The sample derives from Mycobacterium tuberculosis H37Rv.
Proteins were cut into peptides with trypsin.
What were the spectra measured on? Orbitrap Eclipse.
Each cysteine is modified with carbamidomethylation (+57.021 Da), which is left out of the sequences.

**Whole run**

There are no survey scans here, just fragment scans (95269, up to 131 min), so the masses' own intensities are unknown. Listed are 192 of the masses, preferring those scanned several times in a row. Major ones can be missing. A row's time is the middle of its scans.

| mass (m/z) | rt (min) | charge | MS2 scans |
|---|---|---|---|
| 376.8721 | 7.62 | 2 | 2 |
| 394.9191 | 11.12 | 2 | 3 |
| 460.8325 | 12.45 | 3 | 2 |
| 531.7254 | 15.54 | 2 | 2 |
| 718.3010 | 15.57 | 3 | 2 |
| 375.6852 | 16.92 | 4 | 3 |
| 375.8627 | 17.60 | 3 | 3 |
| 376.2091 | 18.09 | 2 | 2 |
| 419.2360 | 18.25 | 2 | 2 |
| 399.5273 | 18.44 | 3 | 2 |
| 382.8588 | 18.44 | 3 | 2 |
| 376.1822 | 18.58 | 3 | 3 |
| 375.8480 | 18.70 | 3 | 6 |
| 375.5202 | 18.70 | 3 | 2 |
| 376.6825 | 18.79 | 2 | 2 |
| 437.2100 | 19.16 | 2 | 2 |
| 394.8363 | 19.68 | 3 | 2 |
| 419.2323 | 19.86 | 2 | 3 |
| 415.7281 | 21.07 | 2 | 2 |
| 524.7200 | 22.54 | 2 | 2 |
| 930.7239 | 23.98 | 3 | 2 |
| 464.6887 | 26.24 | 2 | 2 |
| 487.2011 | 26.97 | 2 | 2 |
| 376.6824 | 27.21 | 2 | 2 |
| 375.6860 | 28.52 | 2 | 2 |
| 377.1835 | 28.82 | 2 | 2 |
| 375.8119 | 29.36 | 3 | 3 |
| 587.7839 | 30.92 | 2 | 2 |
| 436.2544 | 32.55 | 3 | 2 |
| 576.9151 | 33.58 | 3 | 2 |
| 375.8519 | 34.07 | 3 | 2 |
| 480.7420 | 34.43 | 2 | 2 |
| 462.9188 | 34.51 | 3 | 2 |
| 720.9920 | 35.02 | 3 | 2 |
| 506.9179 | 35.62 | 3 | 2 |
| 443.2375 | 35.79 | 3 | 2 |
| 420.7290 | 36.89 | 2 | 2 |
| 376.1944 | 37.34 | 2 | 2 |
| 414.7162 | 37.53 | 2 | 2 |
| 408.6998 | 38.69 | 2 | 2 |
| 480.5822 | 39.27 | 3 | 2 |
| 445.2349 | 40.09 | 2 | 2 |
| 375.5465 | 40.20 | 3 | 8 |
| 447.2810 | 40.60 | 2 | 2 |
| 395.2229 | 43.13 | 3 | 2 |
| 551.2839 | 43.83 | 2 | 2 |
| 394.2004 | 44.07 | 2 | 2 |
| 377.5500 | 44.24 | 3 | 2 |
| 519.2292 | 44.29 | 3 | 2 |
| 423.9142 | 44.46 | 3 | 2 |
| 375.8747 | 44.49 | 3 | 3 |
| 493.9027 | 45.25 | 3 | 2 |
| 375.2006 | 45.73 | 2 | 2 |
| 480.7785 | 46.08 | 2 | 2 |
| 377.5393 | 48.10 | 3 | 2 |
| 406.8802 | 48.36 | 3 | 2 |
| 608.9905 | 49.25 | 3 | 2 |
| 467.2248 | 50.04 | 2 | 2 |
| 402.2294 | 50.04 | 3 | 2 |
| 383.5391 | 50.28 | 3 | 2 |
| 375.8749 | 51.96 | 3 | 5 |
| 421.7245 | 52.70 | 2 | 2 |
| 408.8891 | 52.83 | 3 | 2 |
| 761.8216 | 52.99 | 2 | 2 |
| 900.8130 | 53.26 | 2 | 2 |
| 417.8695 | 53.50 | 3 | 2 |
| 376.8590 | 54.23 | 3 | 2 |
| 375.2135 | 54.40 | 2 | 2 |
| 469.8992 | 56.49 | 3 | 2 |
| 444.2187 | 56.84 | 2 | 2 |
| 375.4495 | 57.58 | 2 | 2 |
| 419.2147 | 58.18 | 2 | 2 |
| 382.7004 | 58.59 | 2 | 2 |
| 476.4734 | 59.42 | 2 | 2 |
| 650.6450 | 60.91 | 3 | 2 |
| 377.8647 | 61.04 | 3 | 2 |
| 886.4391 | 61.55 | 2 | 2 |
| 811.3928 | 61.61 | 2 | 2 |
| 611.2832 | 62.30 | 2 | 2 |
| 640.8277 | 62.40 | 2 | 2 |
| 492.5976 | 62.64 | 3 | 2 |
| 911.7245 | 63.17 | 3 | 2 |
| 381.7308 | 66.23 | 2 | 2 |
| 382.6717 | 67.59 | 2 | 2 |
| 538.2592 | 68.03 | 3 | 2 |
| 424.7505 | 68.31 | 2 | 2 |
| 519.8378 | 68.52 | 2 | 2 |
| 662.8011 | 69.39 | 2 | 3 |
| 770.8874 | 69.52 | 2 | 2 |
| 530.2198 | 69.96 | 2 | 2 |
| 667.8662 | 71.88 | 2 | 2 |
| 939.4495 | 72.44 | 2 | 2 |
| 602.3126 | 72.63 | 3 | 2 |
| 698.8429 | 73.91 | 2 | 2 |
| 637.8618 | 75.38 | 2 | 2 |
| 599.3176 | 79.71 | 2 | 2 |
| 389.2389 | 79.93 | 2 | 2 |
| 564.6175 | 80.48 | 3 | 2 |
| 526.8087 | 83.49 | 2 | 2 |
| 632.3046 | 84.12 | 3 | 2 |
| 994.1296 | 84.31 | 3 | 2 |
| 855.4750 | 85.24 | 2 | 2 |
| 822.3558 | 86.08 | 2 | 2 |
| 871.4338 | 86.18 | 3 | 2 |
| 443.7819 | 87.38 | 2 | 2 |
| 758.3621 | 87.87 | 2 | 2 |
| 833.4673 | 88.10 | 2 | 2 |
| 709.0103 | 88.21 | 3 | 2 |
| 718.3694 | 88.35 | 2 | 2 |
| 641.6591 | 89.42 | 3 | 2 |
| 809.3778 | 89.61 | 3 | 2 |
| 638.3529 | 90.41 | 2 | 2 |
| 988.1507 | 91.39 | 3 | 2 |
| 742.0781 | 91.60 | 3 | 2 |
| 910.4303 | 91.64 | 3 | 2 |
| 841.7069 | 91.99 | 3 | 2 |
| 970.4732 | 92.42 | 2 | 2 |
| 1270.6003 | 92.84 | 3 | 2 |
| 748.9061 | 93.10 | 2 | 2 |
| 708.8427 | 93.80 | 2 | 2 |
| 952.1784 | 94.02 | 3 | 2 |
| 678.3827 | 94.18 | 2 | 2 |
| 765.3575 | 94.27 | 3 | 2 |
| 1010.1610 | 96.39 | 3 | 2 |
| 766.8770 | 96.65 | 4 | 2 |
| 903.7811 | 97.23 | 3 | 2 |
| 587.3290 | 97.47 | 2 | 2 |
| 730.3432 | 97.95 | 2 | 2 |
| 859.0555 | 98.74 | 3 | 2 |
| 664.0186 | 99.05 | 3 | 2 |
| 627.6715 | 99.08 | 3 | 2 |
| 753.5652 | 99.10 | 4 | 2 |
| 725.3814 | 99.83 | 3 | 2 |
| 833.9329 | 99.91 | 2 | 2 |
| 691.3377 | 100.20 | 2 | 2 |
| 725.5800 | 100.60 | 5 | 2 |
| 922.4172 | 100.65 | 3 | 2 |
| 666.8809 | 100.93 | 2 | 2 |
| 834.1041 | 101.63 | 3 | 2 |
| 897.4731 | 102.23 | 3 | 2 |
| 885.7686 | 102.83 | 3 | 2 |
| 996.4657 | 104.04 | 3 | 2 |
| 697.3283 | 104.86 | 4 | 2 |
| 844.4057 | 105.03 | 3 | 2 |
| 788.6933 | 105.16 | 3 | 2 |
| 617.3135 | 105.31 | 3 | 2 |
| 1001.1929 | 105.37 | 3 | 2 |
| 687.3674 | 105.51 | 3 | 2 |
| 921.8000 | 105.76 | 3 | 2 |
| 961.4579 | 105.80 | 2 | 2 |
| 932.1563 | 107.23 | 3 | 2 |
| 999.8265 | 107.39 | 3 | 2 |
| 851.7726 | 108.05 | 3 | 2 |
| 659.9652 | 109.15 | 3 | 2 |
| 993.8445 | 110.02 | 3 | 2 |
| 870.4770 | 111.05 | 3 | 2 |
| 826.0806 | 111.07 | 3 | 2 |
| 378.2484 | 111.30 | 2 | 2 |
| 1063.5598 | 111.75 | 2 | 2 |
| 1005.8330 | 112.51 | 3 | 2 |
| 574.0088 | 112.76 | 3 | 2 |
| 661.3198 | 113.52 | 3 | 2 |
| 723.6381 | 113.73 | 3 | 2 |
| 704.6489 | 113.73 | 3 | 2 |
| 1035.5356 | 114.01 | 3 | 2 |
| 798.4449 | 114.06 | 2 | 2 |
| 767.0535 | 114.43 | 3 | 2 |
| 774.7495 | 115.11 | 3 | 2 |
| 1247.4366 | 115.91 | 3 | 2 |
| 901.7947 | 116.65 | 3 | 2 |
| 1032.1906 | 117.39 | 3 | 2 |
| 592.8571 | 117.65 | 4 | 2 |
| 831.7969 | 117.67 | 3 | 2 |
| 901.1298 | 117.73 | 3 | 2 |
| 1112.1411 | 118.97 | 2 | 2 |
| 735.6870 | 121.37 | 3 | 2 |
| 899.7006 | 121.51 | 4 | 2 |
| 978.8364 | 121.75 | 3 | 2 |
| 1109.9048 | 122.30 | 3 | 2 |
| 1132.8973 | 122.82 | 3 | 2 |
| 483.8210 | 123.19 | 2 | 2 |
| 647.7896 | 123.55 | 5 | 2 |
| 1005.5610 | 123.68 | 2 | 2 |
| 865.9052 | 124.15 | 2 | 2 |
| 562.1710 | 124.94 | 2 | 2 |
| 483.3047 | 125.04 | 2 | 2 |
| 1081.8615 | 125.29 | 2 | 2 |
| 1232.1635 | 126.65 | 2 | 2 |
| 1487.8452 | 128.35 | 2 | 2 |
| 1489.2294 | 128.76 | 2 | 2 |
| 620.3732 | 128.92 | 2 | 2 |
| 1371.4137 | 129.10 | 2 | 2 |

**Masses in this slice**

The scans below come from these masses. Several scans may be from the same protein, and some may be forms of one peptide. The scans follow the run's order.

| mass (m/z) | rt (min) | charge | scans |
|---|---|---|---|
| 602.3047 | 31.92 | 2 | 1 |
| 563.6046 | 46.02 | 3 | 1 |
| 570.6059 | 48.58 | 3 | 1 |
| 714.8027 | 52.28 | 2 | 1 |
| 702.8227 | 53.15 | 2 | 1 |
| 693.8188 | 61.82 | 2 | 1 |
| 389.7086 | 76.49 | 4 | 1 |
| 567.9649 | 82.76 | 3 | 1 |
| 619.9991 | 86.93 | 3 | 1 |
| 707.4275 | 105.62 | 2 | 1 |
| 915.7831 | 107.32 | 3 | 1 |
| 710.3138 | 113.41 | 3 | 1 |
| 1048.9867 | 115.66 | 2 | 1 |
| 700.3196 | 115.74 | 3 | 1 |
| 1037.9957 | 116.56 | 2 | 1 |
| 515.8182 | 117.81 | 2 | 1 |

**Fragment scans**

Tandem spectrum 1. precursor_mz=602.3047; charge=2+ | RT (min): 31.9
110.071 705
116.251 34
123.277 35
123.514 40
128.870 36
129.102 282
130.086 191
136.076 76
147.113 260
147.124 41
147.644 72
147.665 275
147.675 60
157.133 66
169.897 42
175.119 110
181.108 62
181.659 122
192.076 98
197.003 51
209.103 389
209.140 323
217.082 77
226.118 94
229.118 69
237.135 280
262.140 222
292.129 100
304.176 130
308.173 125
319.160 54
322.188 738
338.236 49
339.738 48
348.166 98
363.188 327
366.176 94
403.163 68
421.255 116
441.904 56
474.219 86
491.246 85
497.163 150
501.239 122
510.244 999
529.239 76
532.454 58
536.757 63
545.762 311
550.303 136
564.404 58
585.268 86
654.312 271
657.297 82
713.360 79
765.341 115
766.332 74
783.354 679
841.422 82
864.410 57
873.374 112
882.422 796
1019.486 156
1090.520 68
Matched peaks: y(1) +K = 147.113 | y(2) +D = 262.140 | y(3) +T = 363.188 | y(4) +Q = 491.246 | y(5) +Y = 654.312 | y(6) +E = 783.354 | y(7) +V = 882.422 | y(8) +H = 1019.486 | y(8) 2+ = 510.244 | y(9) +A = 1090.520 | y(9) 2+ = 545.762 | b(3) +IAH = 322.188 | b(4) +V = 421.255 | b(5) +E = 550.303 | b(6) +Y = 713.360 | b(7) +Q = 841.422 | y(1)-H2O = 129.102 | y(1)-NH3 = 130.086 | y(4)-NH3 = 474.219 | y(6)-H2O = 765.341 | y(6)-NH3 = 766.332 | y(7)-H2O = 864.410 | y(8)-H2O 2+ = 501.239 | y(9)-H2O 2+ = 536.757 | b(3)-H2O = 304.176 | a(2) = 157.133 | int AH-CO = 181.108 | int AH = 209.103 | int HV-CO = 209.140 | int TD = 217.082 | int VE = 229.118 | int HV = 237.135 | int YQ = 292.129 | int AHV = 308.173 | int HVE-H2O = 348.166 | int HVE = 366.176 | int HVEY = 529.239 | Imm-H = 110.071 | Imm-Y = 136.076
Candidate: IAHVEYQTDK
Confidence in the match: confident, 99%
Not ruled out: none in contention
Source protein: Elongation factor Tu (tuf, P9WNN1)

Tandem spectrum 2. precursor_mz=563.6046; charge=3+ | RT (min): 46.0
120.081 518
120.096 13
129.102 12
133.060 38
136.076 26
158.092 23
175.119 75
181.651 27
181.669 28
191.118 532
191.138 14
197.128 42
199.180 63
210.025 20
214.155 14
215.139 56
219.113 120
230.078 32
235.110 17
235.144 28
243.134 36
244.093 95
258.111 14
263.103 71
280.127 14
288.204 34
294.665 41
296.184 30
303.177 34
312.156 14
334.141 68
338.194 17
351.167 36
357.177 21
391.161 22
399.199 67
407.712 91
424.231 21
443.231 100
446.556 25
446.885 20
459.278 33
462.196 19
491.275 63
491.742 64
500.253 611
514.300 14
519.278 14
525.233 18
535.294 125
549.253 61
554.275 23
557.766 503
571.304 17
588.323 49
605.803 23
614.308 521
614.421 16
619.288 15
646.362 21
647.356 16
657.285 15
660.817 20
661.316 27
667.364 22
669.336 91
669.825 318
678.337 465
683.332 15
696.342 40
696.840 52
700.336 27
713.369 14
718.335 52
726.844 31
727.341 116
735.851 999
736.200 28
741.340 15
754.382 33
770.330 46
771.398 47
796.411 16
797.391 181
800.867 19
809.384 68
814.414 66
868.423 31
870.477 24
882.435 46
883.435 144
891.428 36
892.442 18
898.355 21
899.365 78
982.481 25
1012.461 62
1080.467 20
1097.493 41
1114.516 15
Matched peaks: y(1) +R = 175.119 | y(2) +Q = 303.177 | y(3) +R = 459.278 | y(4) +E = 588.323 | y(4) 2+ = 294.665 | y(6) +PE = 814.414 | y(6) 2+ = 407.712 | y(7) 2+ +A = 443.231 | y(8) 2+ +N = 500.253 | y(9) +D = 1114.516 | y(9) 2+ = 557.766 | y(10) 2+ +I = 614.308 | y(11) 2+ +Q = 678.337 | y(12) 2+ +D = 735.851 | y(13) 2+ +F = 809.384 | b(2) +AF = 219.113 | b(3) +D = 334.141 | b(4) +Q = 462.196 | y(1)-NH3 = 158.092 | y(5)-NH3 = 700.336 | y(6)-H2O = 796.411 | y(6)-NH3 = 797.391 | y(6)-NH3 2+ = 399.199 | y(7)-NH3 = 868.423 | y(8)-NH3 2+ = 491.742 | y(9)-NH3 = 1097.493 | y(9)-NH3 2+ = 549.253 | y(11)-H2O 2+ = 669.336 | y(11)-NH3 2+ = 669.825 | y(12)-H2O 2+ = 726.844 | y(12)-NH3 2+ = 727.341 | y(13)-NH3 2+ = 800.867 | a(2) = 191.118 | int DN = 230.078 | int DQ = 244.093 | int FD = 263.103 | int DQI = 357.177 | int FDQ = 391.161 | Imm-F = 120.081
Candidate: AFDQIDNAPEERQR
Confidence in the match: confident, 99%
Not ruled out: none in contention
Source protein: Elongation factor Tu (tuf, P9WNN1)

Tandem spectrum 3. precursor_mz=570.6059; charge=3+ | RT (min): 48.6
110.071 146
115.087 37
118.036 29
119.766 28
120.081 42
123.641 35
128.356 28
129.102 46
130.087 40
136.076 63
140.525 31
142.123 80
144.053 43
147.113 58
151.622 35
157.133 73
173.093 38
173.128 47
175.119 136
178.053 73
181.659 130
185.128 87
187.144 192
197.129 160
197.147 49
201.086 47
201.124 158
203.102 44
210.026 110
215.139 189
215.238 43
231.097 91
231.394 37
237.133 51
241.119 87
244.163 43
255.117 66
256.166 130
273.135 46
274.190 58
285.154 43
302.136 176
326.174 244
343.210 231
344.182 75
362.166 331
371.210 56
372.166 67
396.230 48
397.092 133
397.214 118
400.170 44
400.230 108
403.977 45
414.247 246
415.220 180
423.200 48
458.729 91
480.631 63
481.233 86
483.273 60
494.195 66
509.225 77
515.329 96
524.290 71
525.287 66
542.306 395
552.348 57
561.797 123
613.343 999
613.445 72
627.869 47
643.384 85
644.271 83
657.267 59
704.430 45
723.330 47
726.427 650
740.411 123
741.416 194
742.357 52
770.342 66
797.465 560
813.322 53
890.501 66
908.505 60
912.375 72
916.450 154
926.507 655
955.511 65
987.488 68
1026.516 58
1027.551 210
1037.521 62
Matched peaks: y(1) +K = 147.113 | y(8) = 916.450 | y(8) 2+ = 458.729 | y(9) +A = 987.488 | b(3) +HYA = 372.166 | b(4) +H = 509.225 | b(4) 2+ = 255.117 | b(6) 2+ +VD = 362.166 | b(12) 2+ = 644.271 | y(1)-H2O = 129.102 | y(1)-NH3 = 130.087 | a(2) = 273.135 | a(4) = 481.233 | Imm-H = 110.071 | Imm-Y = 136.076
Candidate: HYAHVDAP[Oxidation]GHADYIK
Confidence in the match: unlikely, 30%
Not ruled out: HYAHVDAPGH[Oxidation]ADYIK, unlikely, 5%
Localization is not certain.
Source protein: Elongation factor Tu (tuf, P9WNN1), if the peptide is right

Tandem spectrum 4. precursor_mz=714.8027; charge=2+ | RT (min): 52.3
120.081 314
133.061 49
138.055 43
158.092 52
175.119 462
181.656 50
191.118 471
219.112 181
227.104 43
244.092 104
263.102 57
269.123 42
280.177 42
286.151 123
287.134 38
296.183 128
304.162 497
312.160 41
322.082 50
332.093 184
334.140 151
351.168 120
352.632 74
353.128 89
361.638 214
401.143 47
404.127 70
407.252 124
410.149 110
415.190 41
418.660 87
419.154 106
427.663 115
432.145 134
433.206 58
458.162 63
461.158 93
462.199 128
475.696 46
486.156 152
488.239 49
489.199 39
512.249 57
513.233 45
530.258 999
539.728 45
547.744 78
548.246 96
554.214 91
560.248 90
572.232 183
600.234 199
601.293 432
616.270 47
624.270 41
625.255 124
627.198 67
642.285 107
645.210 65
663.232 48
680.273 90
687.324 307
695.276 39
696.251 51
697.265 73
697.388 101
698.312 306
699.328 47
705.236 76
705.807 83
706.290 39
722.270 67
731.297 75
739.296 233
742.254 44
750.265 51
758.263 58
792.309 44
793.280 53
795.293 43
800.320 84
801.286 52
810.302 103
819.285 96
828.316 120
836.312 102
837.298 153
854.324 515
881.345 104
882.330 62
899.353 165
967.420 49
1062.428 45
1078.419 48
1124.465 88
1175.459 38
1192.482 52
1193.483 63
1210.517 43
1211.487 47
Against scan 2, this peptide measures about 260.20 Da lighter. Recurring here: that scan's b(2), b(3), b(4) and y(1). Shifted by that mass, divided by the ion's charge: that scan's y(9) to 854.324 (y(7) here), y(9) 2+ to 427.663 (y(7) 2+ here), y(11) 2+ to 548.246 (y(9) 2+ here).
Matched peaks: y(1) +R = 175.119 | y(2) +E = 304.162 | y(3) +E = 433.206 | y(4) +P = 530.258 | y(5) +A = 601.293 | y(7) +D[Cation:Al]N = 854.324 | y(7) 2+ = 427.663 | y(8) +I = 967.420 | y(9) 2+ +Q = 548.246 | b(2) +AF = 219.112 | b(3) +D = 334.140 | b(4) +Q = 462.199 | b(7) +ID[Cation:Al]N = 828.316 | b(8) +A = 899.353 | y(1)-NH3 = 158.092 | y(2)-H2O = 286.151 | y(2)-NH3 = 287.134 | y(3)-H2O = 415.190 | y(4)-H2O = 512.249 | y(4)-NH3 = 513.233 | y(6)-NH3 = 698.312 | y(7)-H2O = 836.312 | y(7)-NH3 = 837.298 | y(7)-H2O 2+ = 418.660 | y(7)-NH3 2+ = 419.154 | y(8)-NH3 2+ = 475.696 | y(9)-NH3 2+ = 539.728 | y(10)-H2O = 1192.482 | y(10)-NH3 = 1193.483 | b(6)-H2O = 696.251 | b(7)-H2O = 810.302 | b(8)-H2O = 881.345 | b(8)-NH3 = 882.330 | a(2) = 191.118 | a(7) = 800.320 | precursor-H2O 2+ = 705.807 | precursor-NH3 2+ = 706.290 | int PE = 227.104 | int DQ = 244.092 | int FD = 263.102 | Imm-F = 120.081
Candidate: AFDQIDNAPEER + an aluminium ion in place of three protons (+23.958 Da) (site open)
Confidence in the match: probable, 90%
Not ruled out: none in contention
Source protein: Elongation factor Tu (tuf, P9WNN1)

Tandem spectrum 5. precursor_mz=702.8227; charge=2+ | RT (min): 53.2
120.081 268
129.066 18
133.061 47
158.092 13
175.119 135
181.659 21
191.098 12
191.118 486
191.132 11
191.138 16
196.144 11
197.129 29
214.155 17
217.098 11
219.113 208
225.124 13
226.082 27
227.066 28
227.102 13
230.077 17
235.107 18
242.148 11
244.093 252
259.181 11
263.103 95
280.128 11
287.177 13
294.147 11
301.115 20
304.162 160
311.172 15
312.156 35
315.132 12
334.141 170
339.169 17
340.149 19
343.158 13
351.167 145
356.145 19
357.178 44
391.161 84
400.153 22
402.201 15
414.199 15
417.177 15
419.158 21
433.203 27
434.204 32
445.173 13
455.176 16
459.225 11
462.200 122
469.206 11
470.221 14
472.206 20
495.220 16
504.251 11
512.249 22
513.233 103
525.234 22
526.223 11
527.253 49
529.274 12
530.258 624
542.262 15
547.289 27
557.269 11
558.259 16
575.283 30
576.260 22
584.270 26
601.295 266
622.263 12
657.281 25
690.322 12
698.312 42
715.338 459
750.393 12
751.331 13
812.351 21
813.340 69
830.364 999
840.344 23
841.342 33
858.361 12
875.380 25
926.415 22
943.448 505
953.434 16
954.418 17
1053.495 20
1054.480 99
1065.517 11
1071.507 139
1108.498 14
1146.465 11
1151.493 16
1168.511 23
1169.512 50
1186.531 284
Compared with scan 4, this peptide measures about 23.96 Da lighter. The peaks in common include that scan's b(2), b(3), b(4), y(1), y(2), y(3), y(4) and y(5). Shifted by that mass: scan 4's y(7) to 830.364, y(8) to 943.448.
Matched peaks: y(1) +R = 175.119 | y(2) +E = 304.162 | y(3) +E = 433.203 | y(4) +P = 530.258 | y(5) +A = 601.295 | y(6) +N = 715.338 | y(7) +D = 830.364 | y(8) +I = 943.448 | y(9) +Q = 1071.507 | y(10) +D = 1186.531 | b(2) +AF = 219.113 | b(3) +D = 334.141 | b(4) +Q = 462.200 | b(5) +I = 575.283 | y(1)-NH3 = 158.092 | y(4)-H2O = 512.249 | y(4)-NH3 = 513.233 | y(5)-NH3 = 584.270 | y(6)-NH3 = 698.312 | y(7)-H2O = 812.351 | y(7)-NH3 = 813.340 | y(8)-NH3 = 926.415 | y(9)-H2O = 1053.495 | y(9)-NH3 = 1054.480 | y(9)-H2O 2+ = 527.253 | y(10)-NH3 = 1169.512 | b(4)-NH3 = 445.173 | b(5)-H2O = 557.269 | b(5)-NH3 = 558.259 | b(8)-NH3 = 858.361 | a(2) = 191.118 | a(4) = 434.204 | a(5) = 547.289 | int QI-CO = 214.155 | int PE = 227.102 | int DN = 230.077 | int FD-CO = 235.107 | int QI = 242.148 | int DQ = 244.093 | int FD = 263.103 | int DNA = 301.115 | int PEE = 356.145 | int DQI = 357.178 | int FDQ = 391.161 | int IDNA = 414.199 | int DQID = 472.206 | Imm-F = 120.081
Candidate: AFDQIDNAPEER
Confidence in the match: confident, 99%
Not ruled out: none in contention
Source protein: Elongation factor Tu (tuf, P9WNN1)

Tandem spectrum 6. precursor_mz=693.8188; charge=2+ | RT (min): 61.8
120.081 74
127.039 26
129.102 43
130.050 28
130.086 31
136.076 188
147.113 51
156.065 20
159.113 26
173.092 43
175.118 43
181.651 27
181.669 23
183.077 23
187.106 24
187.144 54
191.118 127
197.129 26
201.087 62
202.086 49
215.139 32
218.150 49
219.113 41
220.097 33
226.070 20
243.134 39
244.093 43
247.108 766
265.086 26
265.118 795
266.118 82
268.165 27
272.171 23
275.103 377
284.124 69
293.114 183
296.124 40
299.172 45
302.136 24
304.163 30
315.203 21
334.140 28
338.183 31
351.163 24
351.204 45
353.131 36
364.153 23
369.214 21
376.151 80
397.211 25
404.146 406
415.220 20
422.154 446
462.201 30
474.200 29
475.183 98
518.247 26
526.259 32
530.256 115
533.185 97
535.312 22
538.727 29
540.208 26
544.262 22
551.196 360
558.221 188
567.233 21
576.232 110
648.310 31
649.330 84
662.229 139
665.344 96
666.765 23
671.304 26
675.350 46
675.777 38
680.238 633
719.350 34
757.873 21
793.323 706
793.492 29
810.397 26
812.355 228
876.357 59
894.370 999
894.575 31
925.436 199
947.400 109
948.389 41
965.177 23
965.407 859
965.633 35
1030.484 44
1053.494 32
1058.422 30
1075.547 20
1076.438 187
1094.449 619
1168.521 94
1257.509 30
Matched peaks: y(1) +R = 175.118 | y(2) +E = 304.163 | y(4) +PE = 530.256 | y(7) +D[Dehydrated]NA = 812.355 | y(8) +I = 925.436 | y(9) +Q = 1053.494 | y(10) +D = 1168.521 | b(2) +AF = 219.113 | b(3) +D = 334.140 | b(4) +Q = 462.201 | y(9)-H2O 2+ = 518.247 | a(2) = 191.118 | Imm-F = 120.081
Candidate: AFDQID[Dehydrated]NAPEER
Confidence in the match: unlikely, 35%
Not ruled out: none in contention
Source protein: Elongation factor Tu (tuf, P9WNN1), if the peptide is right

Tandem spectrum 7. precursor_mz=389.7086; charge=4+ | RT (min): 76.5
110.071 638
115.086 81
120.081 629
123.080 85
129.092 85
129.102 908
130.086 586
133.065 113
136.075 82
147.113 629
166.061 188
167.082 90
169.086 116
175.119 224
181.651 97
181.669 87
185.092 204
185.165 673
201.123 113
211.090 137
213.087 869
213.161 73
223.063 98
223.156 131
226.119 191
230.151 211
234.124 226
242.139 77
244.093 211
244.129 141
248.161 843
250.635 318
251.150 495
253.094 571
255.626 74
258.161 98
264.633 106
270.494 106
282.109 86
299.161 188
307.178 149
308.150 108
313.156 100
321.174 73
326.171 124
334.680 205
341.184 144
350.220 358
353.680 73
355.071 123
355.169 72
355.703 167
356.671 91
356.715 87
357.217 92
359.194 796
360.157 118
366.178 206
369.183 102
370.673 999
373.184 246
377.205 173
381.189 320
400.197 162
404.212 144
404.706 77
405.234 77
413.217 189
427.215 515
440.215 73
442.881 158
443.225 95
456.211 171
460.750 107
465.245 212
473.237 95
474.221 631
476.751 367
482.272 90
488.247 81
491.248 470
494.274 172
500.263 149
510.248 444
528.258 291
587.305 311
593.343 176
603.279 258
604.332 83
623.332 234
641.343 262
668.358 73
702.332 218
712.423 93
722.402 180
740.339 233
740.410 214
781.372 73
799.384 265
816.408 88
Matched peaks: y(1) +K = 147.113 | y(2) +T = 248.161 | y(3) +E = 377.205 | y(4) +N = 491.248 | y(5) +L = 604.332 | y(7) +PD = 816.408 | b(2) +VL = 213.161 | b(3) +H = 350.220 | b(4) +D = 465.245 | b(5) +K = 593.343 | b(6) +F = 740.410 | b(8) 2+ +PD = 476.751 | y(1)-H2O = 129.102 | y(1)-NH3 = 130.086 | y(2)-H2O = 230.151 | y(3)-H2O = 359.194 | y(4)-H2O = 473.237 | y(4)-NH3 = 474.221 | y(5)-NH3 = 587.305 | y(6)-NH3 = 702.332 | y(7)-NH3 = 799.384 | y(7)-NH3 2+ = 400.197 | b(6)-H2O = 722.402 | a(2) = 185.165 | int PDL = 326.171 | int FPD = 360.157 | int LHD = 366.178 | int HDK = 381.189 | int PDLN = 440.215 | int LHDK = 494.274 | int HDKF = 528.258 | Imm-H = 110.071 | Imm-F = 120.081
Candidate: VLHDKFPDLNETK
Confidence in the match: confident, 99%
Not ruled out: none in contention
Source protein: Elongation factor Tu (tuf, P9WNN1)

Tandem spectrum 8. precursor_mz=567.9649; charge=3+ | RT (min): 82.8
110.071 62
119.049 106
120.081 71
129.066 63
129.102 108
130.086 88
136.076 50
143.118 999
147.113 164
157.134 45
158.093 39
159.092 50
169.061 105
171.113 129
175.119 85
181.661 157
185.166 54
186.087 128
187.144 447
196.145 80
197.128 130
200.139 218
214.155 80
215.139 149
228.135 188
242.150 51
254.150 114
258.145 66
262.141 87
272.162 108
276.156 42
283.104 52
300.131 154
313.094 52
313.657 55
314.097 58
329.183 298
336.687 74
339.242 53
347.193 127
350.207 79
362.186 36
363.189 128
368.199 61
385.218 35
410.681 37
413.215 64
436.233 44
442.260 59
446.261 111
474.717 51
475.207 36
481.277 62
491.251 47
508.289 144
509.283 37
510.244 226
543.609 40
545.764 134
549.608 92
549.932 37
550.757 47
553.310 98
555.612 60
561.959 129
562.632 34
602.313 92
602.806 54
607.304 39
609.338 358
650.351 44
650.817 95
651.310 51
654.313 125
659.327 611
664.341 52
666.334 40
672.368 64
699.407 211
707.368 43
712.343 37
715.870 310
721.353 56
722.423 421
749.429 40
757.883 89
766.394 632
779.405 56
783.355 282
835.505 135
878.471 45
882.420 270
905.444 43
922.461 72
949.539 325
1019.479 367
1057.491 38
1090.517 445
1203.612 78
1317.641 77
Relative to scan 1, this peptide measures about 498.28 Da heavier. The peaks in common include scan 1's y(4), y(5), y(6), y(7), y(8), y(8) 2+, y(9) and y(9) 2+.
Matched peaks: y(1) +K = 147.113 | y(2) +D = 262.141 | y(3) +T = 363.189 | y(4) +Q = 491.251 | y(5) +Y = 654.313 | y(6) +E = 783.355 | y(7) +V = 882.420 | y(8) +H = 1019.479 | y(8) 2+ = 510.244 | y(9) +A = 1090.517 | y(9) 2+ = 545.764 | y(10) +I = 1203.612 | y(10) 2+ = 602.313 | y(11) +N = 1317.641 | y(11) 2+ = 659.327 | y(12) 2+ +I = 715.870 | y(13) 2+ +T = 766.394 | b(2) +GI = 171.113 | b(3) +T = 272.162 | y(1)-H2O = 129.102 | y(1)-NH3 = 130.086 | y(11)-NH3 2+ = 650.817 | y(13)-NH3 2+ = 757.883 | b(3)-H2O = 254.150 | b(5)-H2O = 481.277 | a(2) = 143.118 | precursor-H2O 3+ = 561.959 | int IT-CO = 187.144 | int IT-H2O = 197.128 | int IN-CO = 200.139 | int IT = 215.139 | int IN = 228.135 | int TIN = 329.183 | int NIAH = 436.233 | Imm-H = 110.071 | Imm-Y = 136.076
Candidate: GITINIAHVEYQTDK
Confidence in the match: confident, 99%
Not ruled out: none in contention
Source protein: Elongation factor Tu (tuf, P9WNN1)
Probable second peptide in the scan: GQNLLTGYIR, 2+, precursor 567.82. Ions: y(1) = 175.119 | b(2) = 186.087 | b(3) = 300.131 | b(4) = 413.215 | y(4) = 508.289 | y(5) = 609.338 | y(6) = 722.423 | y(7) = 835.505

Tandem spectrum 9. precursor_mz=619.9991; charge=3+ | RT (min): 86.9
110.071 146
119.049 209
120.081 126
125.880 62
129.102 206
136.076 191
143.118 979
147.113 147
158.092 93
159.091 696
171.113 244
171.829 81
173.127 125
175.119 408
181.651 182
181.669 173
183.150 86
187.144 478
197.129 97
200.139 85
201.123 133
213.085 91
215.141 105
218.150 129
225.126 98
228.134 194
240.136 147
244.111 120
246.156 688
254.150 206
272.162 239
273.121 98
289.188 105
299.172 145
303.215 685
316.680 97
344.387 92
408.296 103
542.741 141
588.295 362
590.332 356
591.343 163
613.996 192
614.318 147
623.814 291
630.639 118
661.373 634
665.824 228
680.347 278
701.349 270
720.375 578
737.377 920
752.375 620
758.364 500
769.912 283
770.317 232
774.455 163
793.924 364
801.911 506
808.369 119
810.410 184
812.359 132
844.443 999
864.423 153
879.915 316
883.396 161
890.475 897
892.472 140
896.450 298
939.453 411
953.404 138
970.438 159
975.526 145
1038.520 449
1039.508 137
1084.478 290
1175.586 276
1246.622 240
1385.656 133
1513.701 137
Relative to scan 8, this peptide measures about 156.10 Da heavier. Shared peaks include scan 8's b(2) and b(3). Shifted by that mass: that scan's y(1) to 303.215 (y(2) here), y(5) to 810.410 (y(6) here), y(6) to 939.453 (y(7) here), y(7) to 1038.520 (y(8) here), y(8) to 1175.586 (y(9) here).
Matched peaks: y(1) +R = 175.119 | y(2) +K = 303.215 | y(6) = 810.410 | y(7) +E = 939.453 | y(8) +V = 1038.520 | y(9) +H = 1175.586 | y(9) 2+ = 588.295 | y(10) +A = 1246.622 | y(10) 2+ = 623.814 | y(12) 2+ +NI = 737.377 | y(13) 2+ +I = 793.924 | y(14) 2+ +T = 844.443 | b(2) +GI = 171.113 | b(3) +T = 272.162 | y(1)-NH3 = 158.092 | y(15)-NH3 2+ = 892.472 | b(3)-H2O = 254.150 | a(2) = 143.118 | precursor-H2O 3+ = 613.996 | precursor-NH3 3+ = 614.318 | int NIA = 299.172 | Imm-H = 110.071 | Imm-Y = 136.076
Candidate: GITINIAHVEYQTDKR
Confidence in the match: confident, 99%
Not ruled out: none in contention
Source protein: Elongation factor Tu (tuf, P9WNN1)
Probable second peptide in the scan: IPEHGDYASNLAMQLAK, 3+, precursor 619.98. Ions: y(1) = 147.113 | y(2) = 218.150 | y(5) = 590.332 | y(6) = 661.373 | y(7) = 774.455 | b(7) = 812.359 | b(8) = 883.396 | y(9) = 975.526 | b(10) = 1084.478

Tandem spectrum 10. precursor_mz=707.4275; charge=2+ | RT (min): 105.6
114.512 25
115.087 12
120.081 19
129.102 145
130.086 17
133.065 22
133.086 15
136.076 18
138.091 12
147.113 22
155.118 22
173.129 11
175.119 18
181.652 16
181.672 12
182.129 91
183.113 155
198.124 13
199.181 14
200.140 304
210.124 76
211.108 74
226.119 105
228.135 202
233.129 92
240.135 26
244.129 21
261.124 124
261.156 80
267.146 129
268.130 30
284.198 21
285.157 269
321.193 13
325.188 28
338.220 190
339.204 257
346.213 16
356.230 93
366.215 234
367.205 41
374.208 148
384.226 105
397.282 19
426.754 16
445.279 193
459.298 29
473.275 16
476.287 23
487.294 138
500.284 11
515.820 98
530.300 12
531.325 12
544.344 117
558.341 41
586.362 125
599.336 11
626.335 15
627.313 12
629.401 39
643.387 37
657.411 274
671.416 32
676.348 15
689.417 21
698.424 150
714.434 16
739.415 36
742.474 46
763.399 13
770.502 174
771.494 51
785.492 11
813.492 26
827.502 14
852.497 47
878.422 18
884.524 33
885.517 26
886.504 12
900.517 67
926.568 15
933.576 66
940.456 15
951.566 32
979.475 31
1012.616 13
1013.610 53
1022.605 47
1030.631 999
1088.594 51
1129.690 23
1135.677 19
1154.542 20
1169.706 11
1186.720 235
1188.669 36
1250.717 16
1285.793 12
Matched peaks: y(1) +K = 147.113 | y(2) +N = 261.156 | y(4) +AL = 445.279 | y(5) +V = 544.344 | y(8) +YIL = 933.576 | y(9) +P = 1030.631 | y(9) 2+ = 515.820 | y(10) +V = 1129.690 | y(11) +G = 1186.720 | y(12) +V = 1285.793 | b(2) +QV = 228.135 | b(3) +G = 285.157 | b(4) +V = 384.226 | y(1)-H2O = 129.102 | y(1)-NH3 = 130.086 | y(2)-NH3 = 244.129 | y(3)-H2O = 356.230 | y(9)-NH3 = 1013.610 | y(11)-NH3 = 1169.706 | b(2)-H2O = 210.124 | b(2)-NH3 = 211.108 | b(3)-H2O = 267.146 | b(3)-NH3 = 268.130 | b(4)-H2O = 366.215 | b(6)-H2O = 626.335 | b(6)-NH3 = 627.313 | b(7)-H2O = 739.415 | b(8)-H2O = 852.497 | b(9)-H2O = 951.566 | b(10)-H2O = 1022.605 | b(11)-H2O = 1135.677 | b(12)-NH3 = 1250.717 | a(2) = 200.140 | precursor-H2O 2+ = 698.424 | int PY-CO = 233.129 | int PY = 261.124 | int LVA = 284.198 | int PYI = 374.208 | int ILVA = 397.282 | int VPYI = 473.275 | int PYIL = 487.294 | int PYILV = 586.362 | Imm-Y = 136.076
Candidate: QVGVPYILVALNK
Confidence in the match: confident, 99%
Not ruled out: none in contention
Source protein: Elongation factor Tu (tuf, P9WNN1)

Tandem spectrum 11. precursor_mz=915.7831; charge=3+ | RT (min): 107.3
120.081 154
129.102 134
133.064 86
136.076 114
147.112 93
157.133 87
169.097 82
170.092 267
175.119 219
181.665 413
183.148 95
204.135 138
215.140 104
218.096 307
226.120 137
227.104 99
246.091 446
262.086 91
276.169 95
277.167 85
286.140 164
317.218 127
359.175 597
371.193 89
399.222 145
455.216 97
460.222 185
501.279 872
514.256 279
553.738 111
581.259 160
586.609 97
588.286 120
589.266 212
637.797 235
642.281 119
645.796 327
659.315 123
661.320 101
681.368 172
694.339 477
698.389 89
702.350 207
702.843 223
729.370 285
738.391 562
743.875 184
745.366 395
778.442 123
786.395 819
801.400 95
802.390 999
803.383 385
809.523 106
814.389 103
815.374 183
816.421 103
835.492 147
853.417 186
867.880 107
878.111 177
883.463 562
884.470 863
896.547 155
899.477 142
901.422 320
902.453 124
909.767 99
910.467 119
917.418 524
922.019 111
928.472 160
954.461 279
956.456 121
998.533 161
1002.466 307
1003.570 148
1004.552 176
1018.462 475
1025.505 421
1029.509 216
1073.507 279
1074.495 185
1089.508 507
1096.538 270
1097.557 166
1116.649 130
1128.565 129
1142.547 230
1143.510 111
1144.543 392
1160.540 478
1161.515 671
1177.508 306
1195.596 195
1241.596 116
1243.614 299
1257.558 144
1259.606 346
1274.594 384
Matched peaks: y(1) +R = 175.119 | y(2) +T = 276.169 | y(4) +PQ = 501.279 | y(6) +PM[Oxidation] = 745.366 | y(7) +G = 802.390 | y(8) +D = 917.418 | y(9) +T = 1018.462 | y(10) +A = 1089.508 | y(11) +A = 1160.540 | y(12) +V = 1259.606 | b(2) +NM = 246.091 | b(3) +I = 359.175 | b(4) +T = 460.222 | b(6) +GA = 588.286 | b(7) +A = 659.315 | b(12) = 1161.515 | b(13) +I = 1274.594 | y(6)-CH4SO = 681.368 | y(7)-CH4SO = 738.391 | y(8)-CH4SO = 853.417 | y(9)-CH4SO = 954.461 | y(10)-CH4SO = 1025.505 | y(11)-CH4SO = 1096.538 | y(11)-H2O = 1142.547 | y(12)-H2O = 1241.596 | b(7)-NH3 = 642.281 | b(12)-H2O = 1143.510 | b(13)-NH3 = 1257.558 | a(2) = 218.096 | precursor-H2O 3+ = 909.767
Candidate: NMITGAAQMDGAILVVAATDGPM[Oxidation]PQTR
Confidence in the match: confident, 99%
Not ruled out: none in contention
Source protein: Elongation factor Tu (tuf, P9WNN1)

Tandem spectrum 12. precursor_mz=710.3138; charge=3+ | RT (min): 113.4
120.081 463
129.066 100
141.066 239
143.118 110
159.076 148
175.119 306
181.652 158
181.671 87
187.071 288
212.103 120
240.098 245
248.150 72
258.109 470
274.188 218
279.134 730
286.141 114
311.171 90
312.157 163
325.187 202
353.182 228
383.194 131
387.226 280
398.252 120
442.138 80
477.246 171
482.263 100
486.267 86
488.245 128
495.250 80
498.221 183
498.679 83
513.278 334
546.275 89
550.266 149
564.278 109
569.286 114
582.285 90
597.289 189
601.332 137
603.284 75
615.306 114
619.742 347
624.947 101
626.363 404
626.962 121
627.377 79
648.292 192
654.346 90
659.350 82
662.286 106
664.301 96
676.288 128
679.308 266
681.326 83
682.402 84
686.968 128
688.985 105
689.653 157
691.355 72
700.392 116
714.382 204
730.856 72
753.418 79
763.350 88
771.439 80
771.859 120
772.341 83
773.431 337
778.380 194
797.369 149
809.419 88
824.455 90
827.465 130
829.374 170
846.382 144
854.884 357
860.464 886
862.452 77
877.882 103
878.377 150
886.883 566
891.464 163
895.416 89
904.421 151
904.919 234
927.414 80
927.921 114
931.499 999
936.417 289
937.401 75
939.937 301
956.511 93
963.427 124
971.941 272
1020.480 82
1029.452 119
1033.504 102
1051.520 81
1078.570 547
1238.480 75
Matched peaks: y(1) +R = 175.119 | y(2) +V = 274.188 | y(4) +M[Oxidation]E = 550.266 | y(5) +E = 679.308 | y(6) +V = 778.380 | y(7) +L = 891.464 | y(12) 2+ = 771.859 | y(13) 2+ +D = 829.374 | y(14) 2+ +D = 886.883 | y(15) 2+ +V = 936.417 | y(16) 2+ +A = 971.941 | y(16) 3+ = 648.292 | y(17) 2+ +D = 1029.452 | b(2) +AD = 187.071 | b(3) +A = 258.109 | b(11) = 1238.480 | y(4)-CH4SO = 486.267 | y(5)-NH3 = 662.286 | y(6)-CH4SO = 714.382 | y(7)-CH4SO = 827.465 | y(8)-CH4SO = 956.511 | y(12)-NH3 2+ = 763.350 | y(13)-CH4SO 2+ = 797.369 | y(14)-CH4SO 2+ = 854.884 | y(14)-H2O 2+ = 877.882 | y(14)-NH3 2+ = 878.377 | y(15)-CH4SO 2+ = 904.421 | y(15)-H2O 2+ = 927.414 | y(16)-CH4SO 2+ = 939.937 | y(16)-NH3 2+ = 963.427 | b(3)-H2O = 240.098 | a(2) = 159.076 | precursor-CH4SO 3+ = 688.985 | int DAV = 286.141 | y(15)-CH4SO 2+ 13C = 904.919 | y(15)-H2O 2+ 13C = 927.921
Candidate: ADAVDDEELLELVEM[Oxidation]EVR + a calcium ion in place of two protons (+37.947 Da) (site open)
Confidence in the match: probable, 90%
Not ruled out: none in contention
Source protein: Elongation factor Tu (tuf, P9WNN1)

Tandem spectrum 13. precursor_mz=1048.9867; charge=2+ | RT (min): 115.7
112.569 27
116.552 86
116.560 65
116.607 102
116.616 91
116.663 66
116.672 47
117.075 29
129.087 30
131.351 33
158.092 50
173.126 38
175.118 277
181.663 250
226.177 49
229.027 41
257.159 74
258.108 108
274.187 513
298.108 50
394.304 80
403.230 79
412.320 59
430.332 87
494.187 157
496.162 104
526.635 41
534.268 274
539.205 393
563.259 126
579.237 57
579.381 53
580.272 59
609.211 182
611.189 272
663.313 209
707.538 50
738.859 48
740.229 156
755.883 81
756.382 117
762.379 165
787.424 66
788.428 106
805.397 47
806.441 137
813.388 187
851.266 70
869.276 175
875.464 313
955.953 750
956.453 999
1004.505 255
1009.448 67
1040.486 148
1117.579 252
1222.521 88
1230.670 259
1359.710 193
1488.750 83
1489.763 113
Relative to scan 12, the neutral mass is about 31.96 Da lighter. Recurring here: scan 12's b(3), y(1) and y(2). Moved by the same mass, divided by the ion's charge: scan 12's y(16) 2+ to 955.953.
Matched peaks: y(1) +R = 175.118 | y(2) +V = 274.187 | y(3) +E = 403.230 | y(4) +M = 534.268 | y(5) +E = 663.313 | y(6) +V = 762.379 | y(7) +L = 875.464 | y(8) +E = 1004.505 | y(9) +L = 1117.579 | y(10) +L = 1230.670 | y(11) +E = 1359.710 | y(12) +E = 1488.750 | y(16) 2+ = 955.953 | b(3) +ADA = 258.108 | b(5) +VD[Cation:Na] = 494.187 | b(6) +D = 609.211 | y(1)-NH3 = 158.092 | y(2)-NH3 = 257.159 | y(16) 2+ 13C = 956.453 | y(12) 13C = 1489.763
Candidate: ADAVDDEELLELVEMEVR + a sodium ion in place of a proton (+21.982 Da) (site open)
Confidence in the match: probable, 90%
Not ruled out: none in contention
Source protein: Elongation factor Tu (tuf, P9WNN1)

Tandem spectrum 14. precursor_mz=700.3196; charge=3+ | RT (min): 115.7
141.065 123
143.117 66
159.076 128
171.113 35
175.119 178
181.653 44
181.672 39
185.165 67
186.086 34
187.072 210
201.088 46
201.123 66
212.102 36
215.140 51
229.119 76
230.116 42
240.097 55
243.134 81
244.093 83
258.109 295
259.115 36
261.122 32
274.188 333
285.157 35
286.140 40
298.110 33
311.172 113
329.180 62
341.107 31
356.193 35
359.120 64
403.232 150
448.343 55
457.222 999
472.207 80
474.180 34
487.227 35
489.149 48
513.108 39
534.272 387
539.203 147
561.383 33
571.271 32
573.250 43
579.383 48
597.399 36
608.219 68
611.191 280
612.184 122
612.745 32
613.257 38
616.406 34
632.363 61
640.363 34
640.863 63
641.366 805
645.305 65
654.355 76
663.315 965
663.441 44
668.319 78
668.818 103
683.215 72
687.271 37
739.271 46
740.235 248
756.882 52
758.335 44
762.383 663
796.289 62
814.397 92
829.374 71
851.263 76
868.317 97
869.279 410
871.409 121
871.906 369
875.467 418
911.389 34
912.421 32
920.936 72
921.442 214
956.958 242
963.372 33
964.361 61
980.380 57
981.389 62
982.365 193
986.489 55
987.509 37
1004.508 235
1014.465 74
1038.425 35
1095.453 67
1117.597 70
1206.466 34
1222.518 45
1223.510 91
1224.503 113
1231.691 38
Relative to scan 13, the neutral mass is about 1.98 Da heavier. The peaks in common include that scan's y(2), y(3), y(4), y(5), y(6), y(7), y(8) and y(9). Shifted by that mass, divided by the ion's charge: that scan's b(6) to 611.191, y(16) 2+ to 956.958.
Matched peaks: y(1) +R = 175.119 | y(2) +V = 274.188 | y(3) +E = 403.232 | y(4) +M = 534.272 | y(5) +E = 663.315 | y(6) +V = 762.383 | y(7) +L = 875.467 | y(8) +E = 1004.508 | y(9) +L = 1117.597 | y(14) 2+ = 871.906 | y(15) 2+ +V = 921.442 | y(16) 2+ +A = 956.958 | y(17) 2+ +D = 1014.465 | b(2) +AD = 187.072 | b(3) +A = 258.109 | b(5) +VD = 472.207 | b(6) +D[Cation:Al] = 611.191 | b(7) +E = 740.235 | b(8) +E = 869.279 | b(9) +L = 982.365 | b(10) +L = 1095.453 | b(11) +E = 1224.503 | y(5)-H2O = 645.305 | y(8)-H2O = 986.489 | y(15)-H2O 2+ = 912.421 | b(3)-H2O = 240.097 | b(8)-H2O = 851.263 | b(9)-H2O = 964.361 | b(11)-H2O = 1206.466 | a(2) = 159.076 | a(3) = 230.116 | int AV-CO = 143.117 | int AV = 171.113 | int VE-CO = 201.123 | int EL-CO = 215.140 | int VE = 229.119 | int EL = 243.134 | int DAV = 286.140 | int DD[Cation:Al]EE = 513.108
Candidate: ADAVDDEELLELVEMEVR + an aluminium ion in place of three protons (+23.958 Da) (site open)
Confidence in the match: probable, 90%
Not ruled out: none in contention
Source protein: Elongation factor Tu (tuf, P9WNN1)

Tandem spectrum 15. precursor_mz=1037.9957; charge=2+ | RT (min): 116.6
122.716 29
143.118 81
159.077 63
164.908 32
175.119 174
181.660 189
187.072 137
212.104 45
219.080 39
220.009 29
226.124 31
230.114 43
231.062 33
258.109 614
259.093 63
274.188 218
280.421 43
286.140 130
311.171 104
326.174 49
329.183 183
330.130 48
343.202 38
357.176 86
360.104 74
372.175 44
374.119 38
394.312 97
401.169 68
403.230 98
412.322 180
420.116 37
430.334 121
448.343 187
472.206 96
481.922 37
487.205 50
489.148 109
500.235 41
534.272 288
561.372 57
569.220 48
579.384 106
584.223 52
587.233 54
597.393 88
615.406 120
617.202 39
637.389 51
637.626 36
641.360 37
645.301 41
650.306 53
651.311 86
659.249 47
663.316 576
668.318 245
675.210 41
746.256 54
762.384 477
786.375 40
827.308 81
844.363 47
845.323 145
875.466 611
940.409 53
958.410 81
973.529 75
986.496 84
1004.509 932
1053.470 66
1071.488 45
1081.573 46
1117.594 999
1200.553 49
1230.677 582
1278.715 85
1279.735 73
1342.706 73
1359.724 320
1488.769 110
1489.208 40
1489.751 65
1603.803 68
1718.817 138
Relative to scan 13, this peptide measures about 21.98 Da lighter. Shared peaks include that scan's y(5), y(6), y(7), y(8), y(9), y(10), y(11) and y(12). Shifted by that mass: scan 13's b(5) to 472.206, b(6) to 587.233.
Matched peaks: y(1) +R = 175.119 | y(2) +V = 274.188 | y(3) +E = 403.230 | y(4) +M = 534.272 | y(5) +E = 663.316 | y(6) +V = 762.384 | y(7) +L = 875.466 | y(8) +E = 1004.509 | y(9) +L = 1117.594 | y(10) +L = 1230.677 | y(11) +E = 1359.724 | y(12) +E = 1488.769 | y(13) +D = 1603.803 | y(14) +D = 1718.817 | b(2) +AD = 187.072 | b(3) +A = 258.109 | b(4) +V = 357.176 | b(5) +D = 472.206 | b(6) +D = 587.233 | b(8) +EE = 845.323 | b(9) +L = 958.410 | b(10) +L = 1071.488 | y(5)-H2O = 645.301 | y(8)-H2O = 986.496 | y(11)-NH3 = 1342.706 | b(6)-H2O = 569.220 | b(8)-H2O = 827.308 | b(10)-H2O = 1053.470 | a(2) = 159.077 | a(3) = 230.114 | a(4) = 329.183 | int DD = 231.062 | int EE = 259.093 | int DAV = 286.140 | int VDD = 330.130 | int DDE = 360.104 | int EEL = 372.175 | int DEE = 374.119 | int DAVD = 401.169 | int DEEL = 487.205 | int DDEE = 489.148
Candidate: ADAVDDEELLELVEMEVR
Confidence in the match: confident, 99%
Not ruled out: none in contention
Source protein: Elongation factor Tu (tuf, P9WNN1)

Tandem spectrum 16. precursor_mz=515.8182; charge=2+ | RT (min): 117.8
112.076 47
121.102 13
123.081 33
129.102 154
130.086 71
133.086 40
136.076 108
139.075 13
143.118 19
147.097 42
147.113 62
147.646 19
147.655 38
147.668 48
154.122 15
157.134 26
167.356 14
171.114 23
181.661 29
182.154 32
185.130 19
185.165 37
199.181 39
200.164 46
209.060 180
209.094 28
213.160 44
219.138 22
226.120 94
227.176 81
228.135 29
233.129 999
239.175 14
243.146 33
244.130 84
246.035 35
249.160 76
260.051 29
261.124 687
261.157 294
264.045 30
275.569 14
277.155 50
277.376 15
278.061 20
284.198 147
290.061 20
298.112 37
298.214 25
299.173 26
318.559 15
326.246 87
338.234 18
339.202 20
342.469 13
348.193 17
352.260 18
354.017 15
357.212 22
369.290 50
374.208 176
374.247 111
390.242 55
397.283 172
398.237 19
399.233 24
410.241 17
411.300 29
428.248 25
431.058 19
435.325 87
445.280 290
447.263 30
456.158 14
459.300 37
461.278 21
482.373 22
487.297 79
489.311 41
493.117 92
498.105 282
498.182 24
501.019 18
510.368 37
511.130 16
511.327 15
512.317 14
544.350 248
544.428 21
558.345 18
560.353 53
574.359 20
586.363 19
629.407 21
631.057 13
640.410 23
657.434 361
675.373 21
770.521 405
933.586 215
Against scan 10, the neutral mass is about 383.22 Da lighter. Shared peaks include scan 10's y(1), y(2), y(4), y(5) and y(8).
Matched peaks: y(1) +K = 147.113 | y(2) +N = 261.157 | y(3) +L = 374.247 | y(4) +A = 445.280 | y(5) +V = 544.350 | y(6) +L = 657.434 | y(7) +I = 770.521 | y(8) +Y = 933.586 | b(2) +PY = 261.124 | b(3) +I = 374.208 | b(4) +L = 487.297 | b(5) +V = 586.363 | y(1)-H2O = 129.102 | y(1)-NH3 = 130.086 | y(2)-H2O = 243.146 | y(2)-NH3 = 244.130 | y(3)-NH3 = 357.212 | y(4)-NH3 = 428.248 | y(6)-NH3 = 640.410 | a(2) = 233.129 | a(4) = 459.300 | int VA-CO = 143.118 | int AL-CO = 157.134 | int VA = 171.114 | int AL = 185.130 | int LV-CO = 185.165 | int IL-CO = 199.181 | int LV = 213.160 | int IL = 227.176 | int LN = 228.135 | int YI-CO = 249.160 | int YI = 277.155 | int LVA = 284.198 | int ALN = 299.173 | int ILV = 326.246 | int YIL = 390.242 | int ILVA = 397.283 | int YILV = 489.311 | Imm-Y = 136.076
Candidate: PYILVALNK
Confidence in the match: confident, 99%
Not ruled out: none in contention
Source protein: Elongation factor Tu (tuf, P9WNN1)

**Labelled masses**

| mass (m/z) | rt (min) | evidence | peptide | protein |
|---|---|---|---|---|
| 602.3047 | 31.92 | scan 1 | IAHVEYQTDK | tuf |
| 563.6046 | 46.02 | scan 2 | AFDQIDNAPEERQR | tuf |
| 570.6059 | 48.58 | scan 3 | HYAHVDAP[Oxidation]GHADYIK (only a guess) | tuf, if the peptide is right |
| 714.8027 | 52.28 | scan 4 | AFDQIDNAPEER with an aluminium ion in place of three protons (+23.958 Da) (unlocalised) | tuf |
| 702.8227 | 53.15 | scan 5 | AFDQIDNAPEER | tuf |
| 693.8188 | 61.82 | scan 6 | AFDQID[Dehydrated]NAPEER (only a guess) | tuf, if the peptide is right |
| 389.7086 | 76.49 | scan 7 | VLHDKFPDLNETK | tuf |
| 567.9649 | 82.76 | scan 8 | GITINIAHVEYQTDK | tuf |
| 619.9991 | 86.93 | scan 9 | GITINIAHVEYQTDKR | tuf |
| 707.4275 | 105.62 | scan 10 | QVGVPYILVALNK | tuf |
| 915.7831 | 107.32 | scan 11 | NMITGAAQMDGAILVVAATDGPM[Oxidation]PQTR | tuf |
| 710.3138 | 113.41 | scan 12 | ADAVDDEELLELVEM[Oxidation]EVR plus a calcium ion in place of two protons (+37.947 Da), site not determined | tuf |
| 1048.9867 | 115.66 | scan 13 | ADAVDDEELLELVEMEVR with a sodium ion in place of a proton (+21.982 Da) (unlocalised) | tuf |
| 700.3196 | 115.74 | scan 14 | ADAVDDEELLELVEMEVR with an aluminium ion in place of three protons (+23.958 Da) (unlocalised) | tuf |
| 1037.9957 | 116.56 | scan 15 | ADAVDDEELLELVEMEVR | tuf |
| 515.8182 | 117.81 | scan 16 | PYILVALNK | tuf |

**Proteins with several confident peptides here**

- Scans 1, 2, 4, 5, 7, 8, 9, 10, 11, 12, 13, 14, 15 and 16: 10 peptides of Elongation factor Tu (tuf, P9WNN1). These scans cover residues 35-77, 93-119 and 127-157 of its 396 residues. Scans 3 and 6 may belong here too.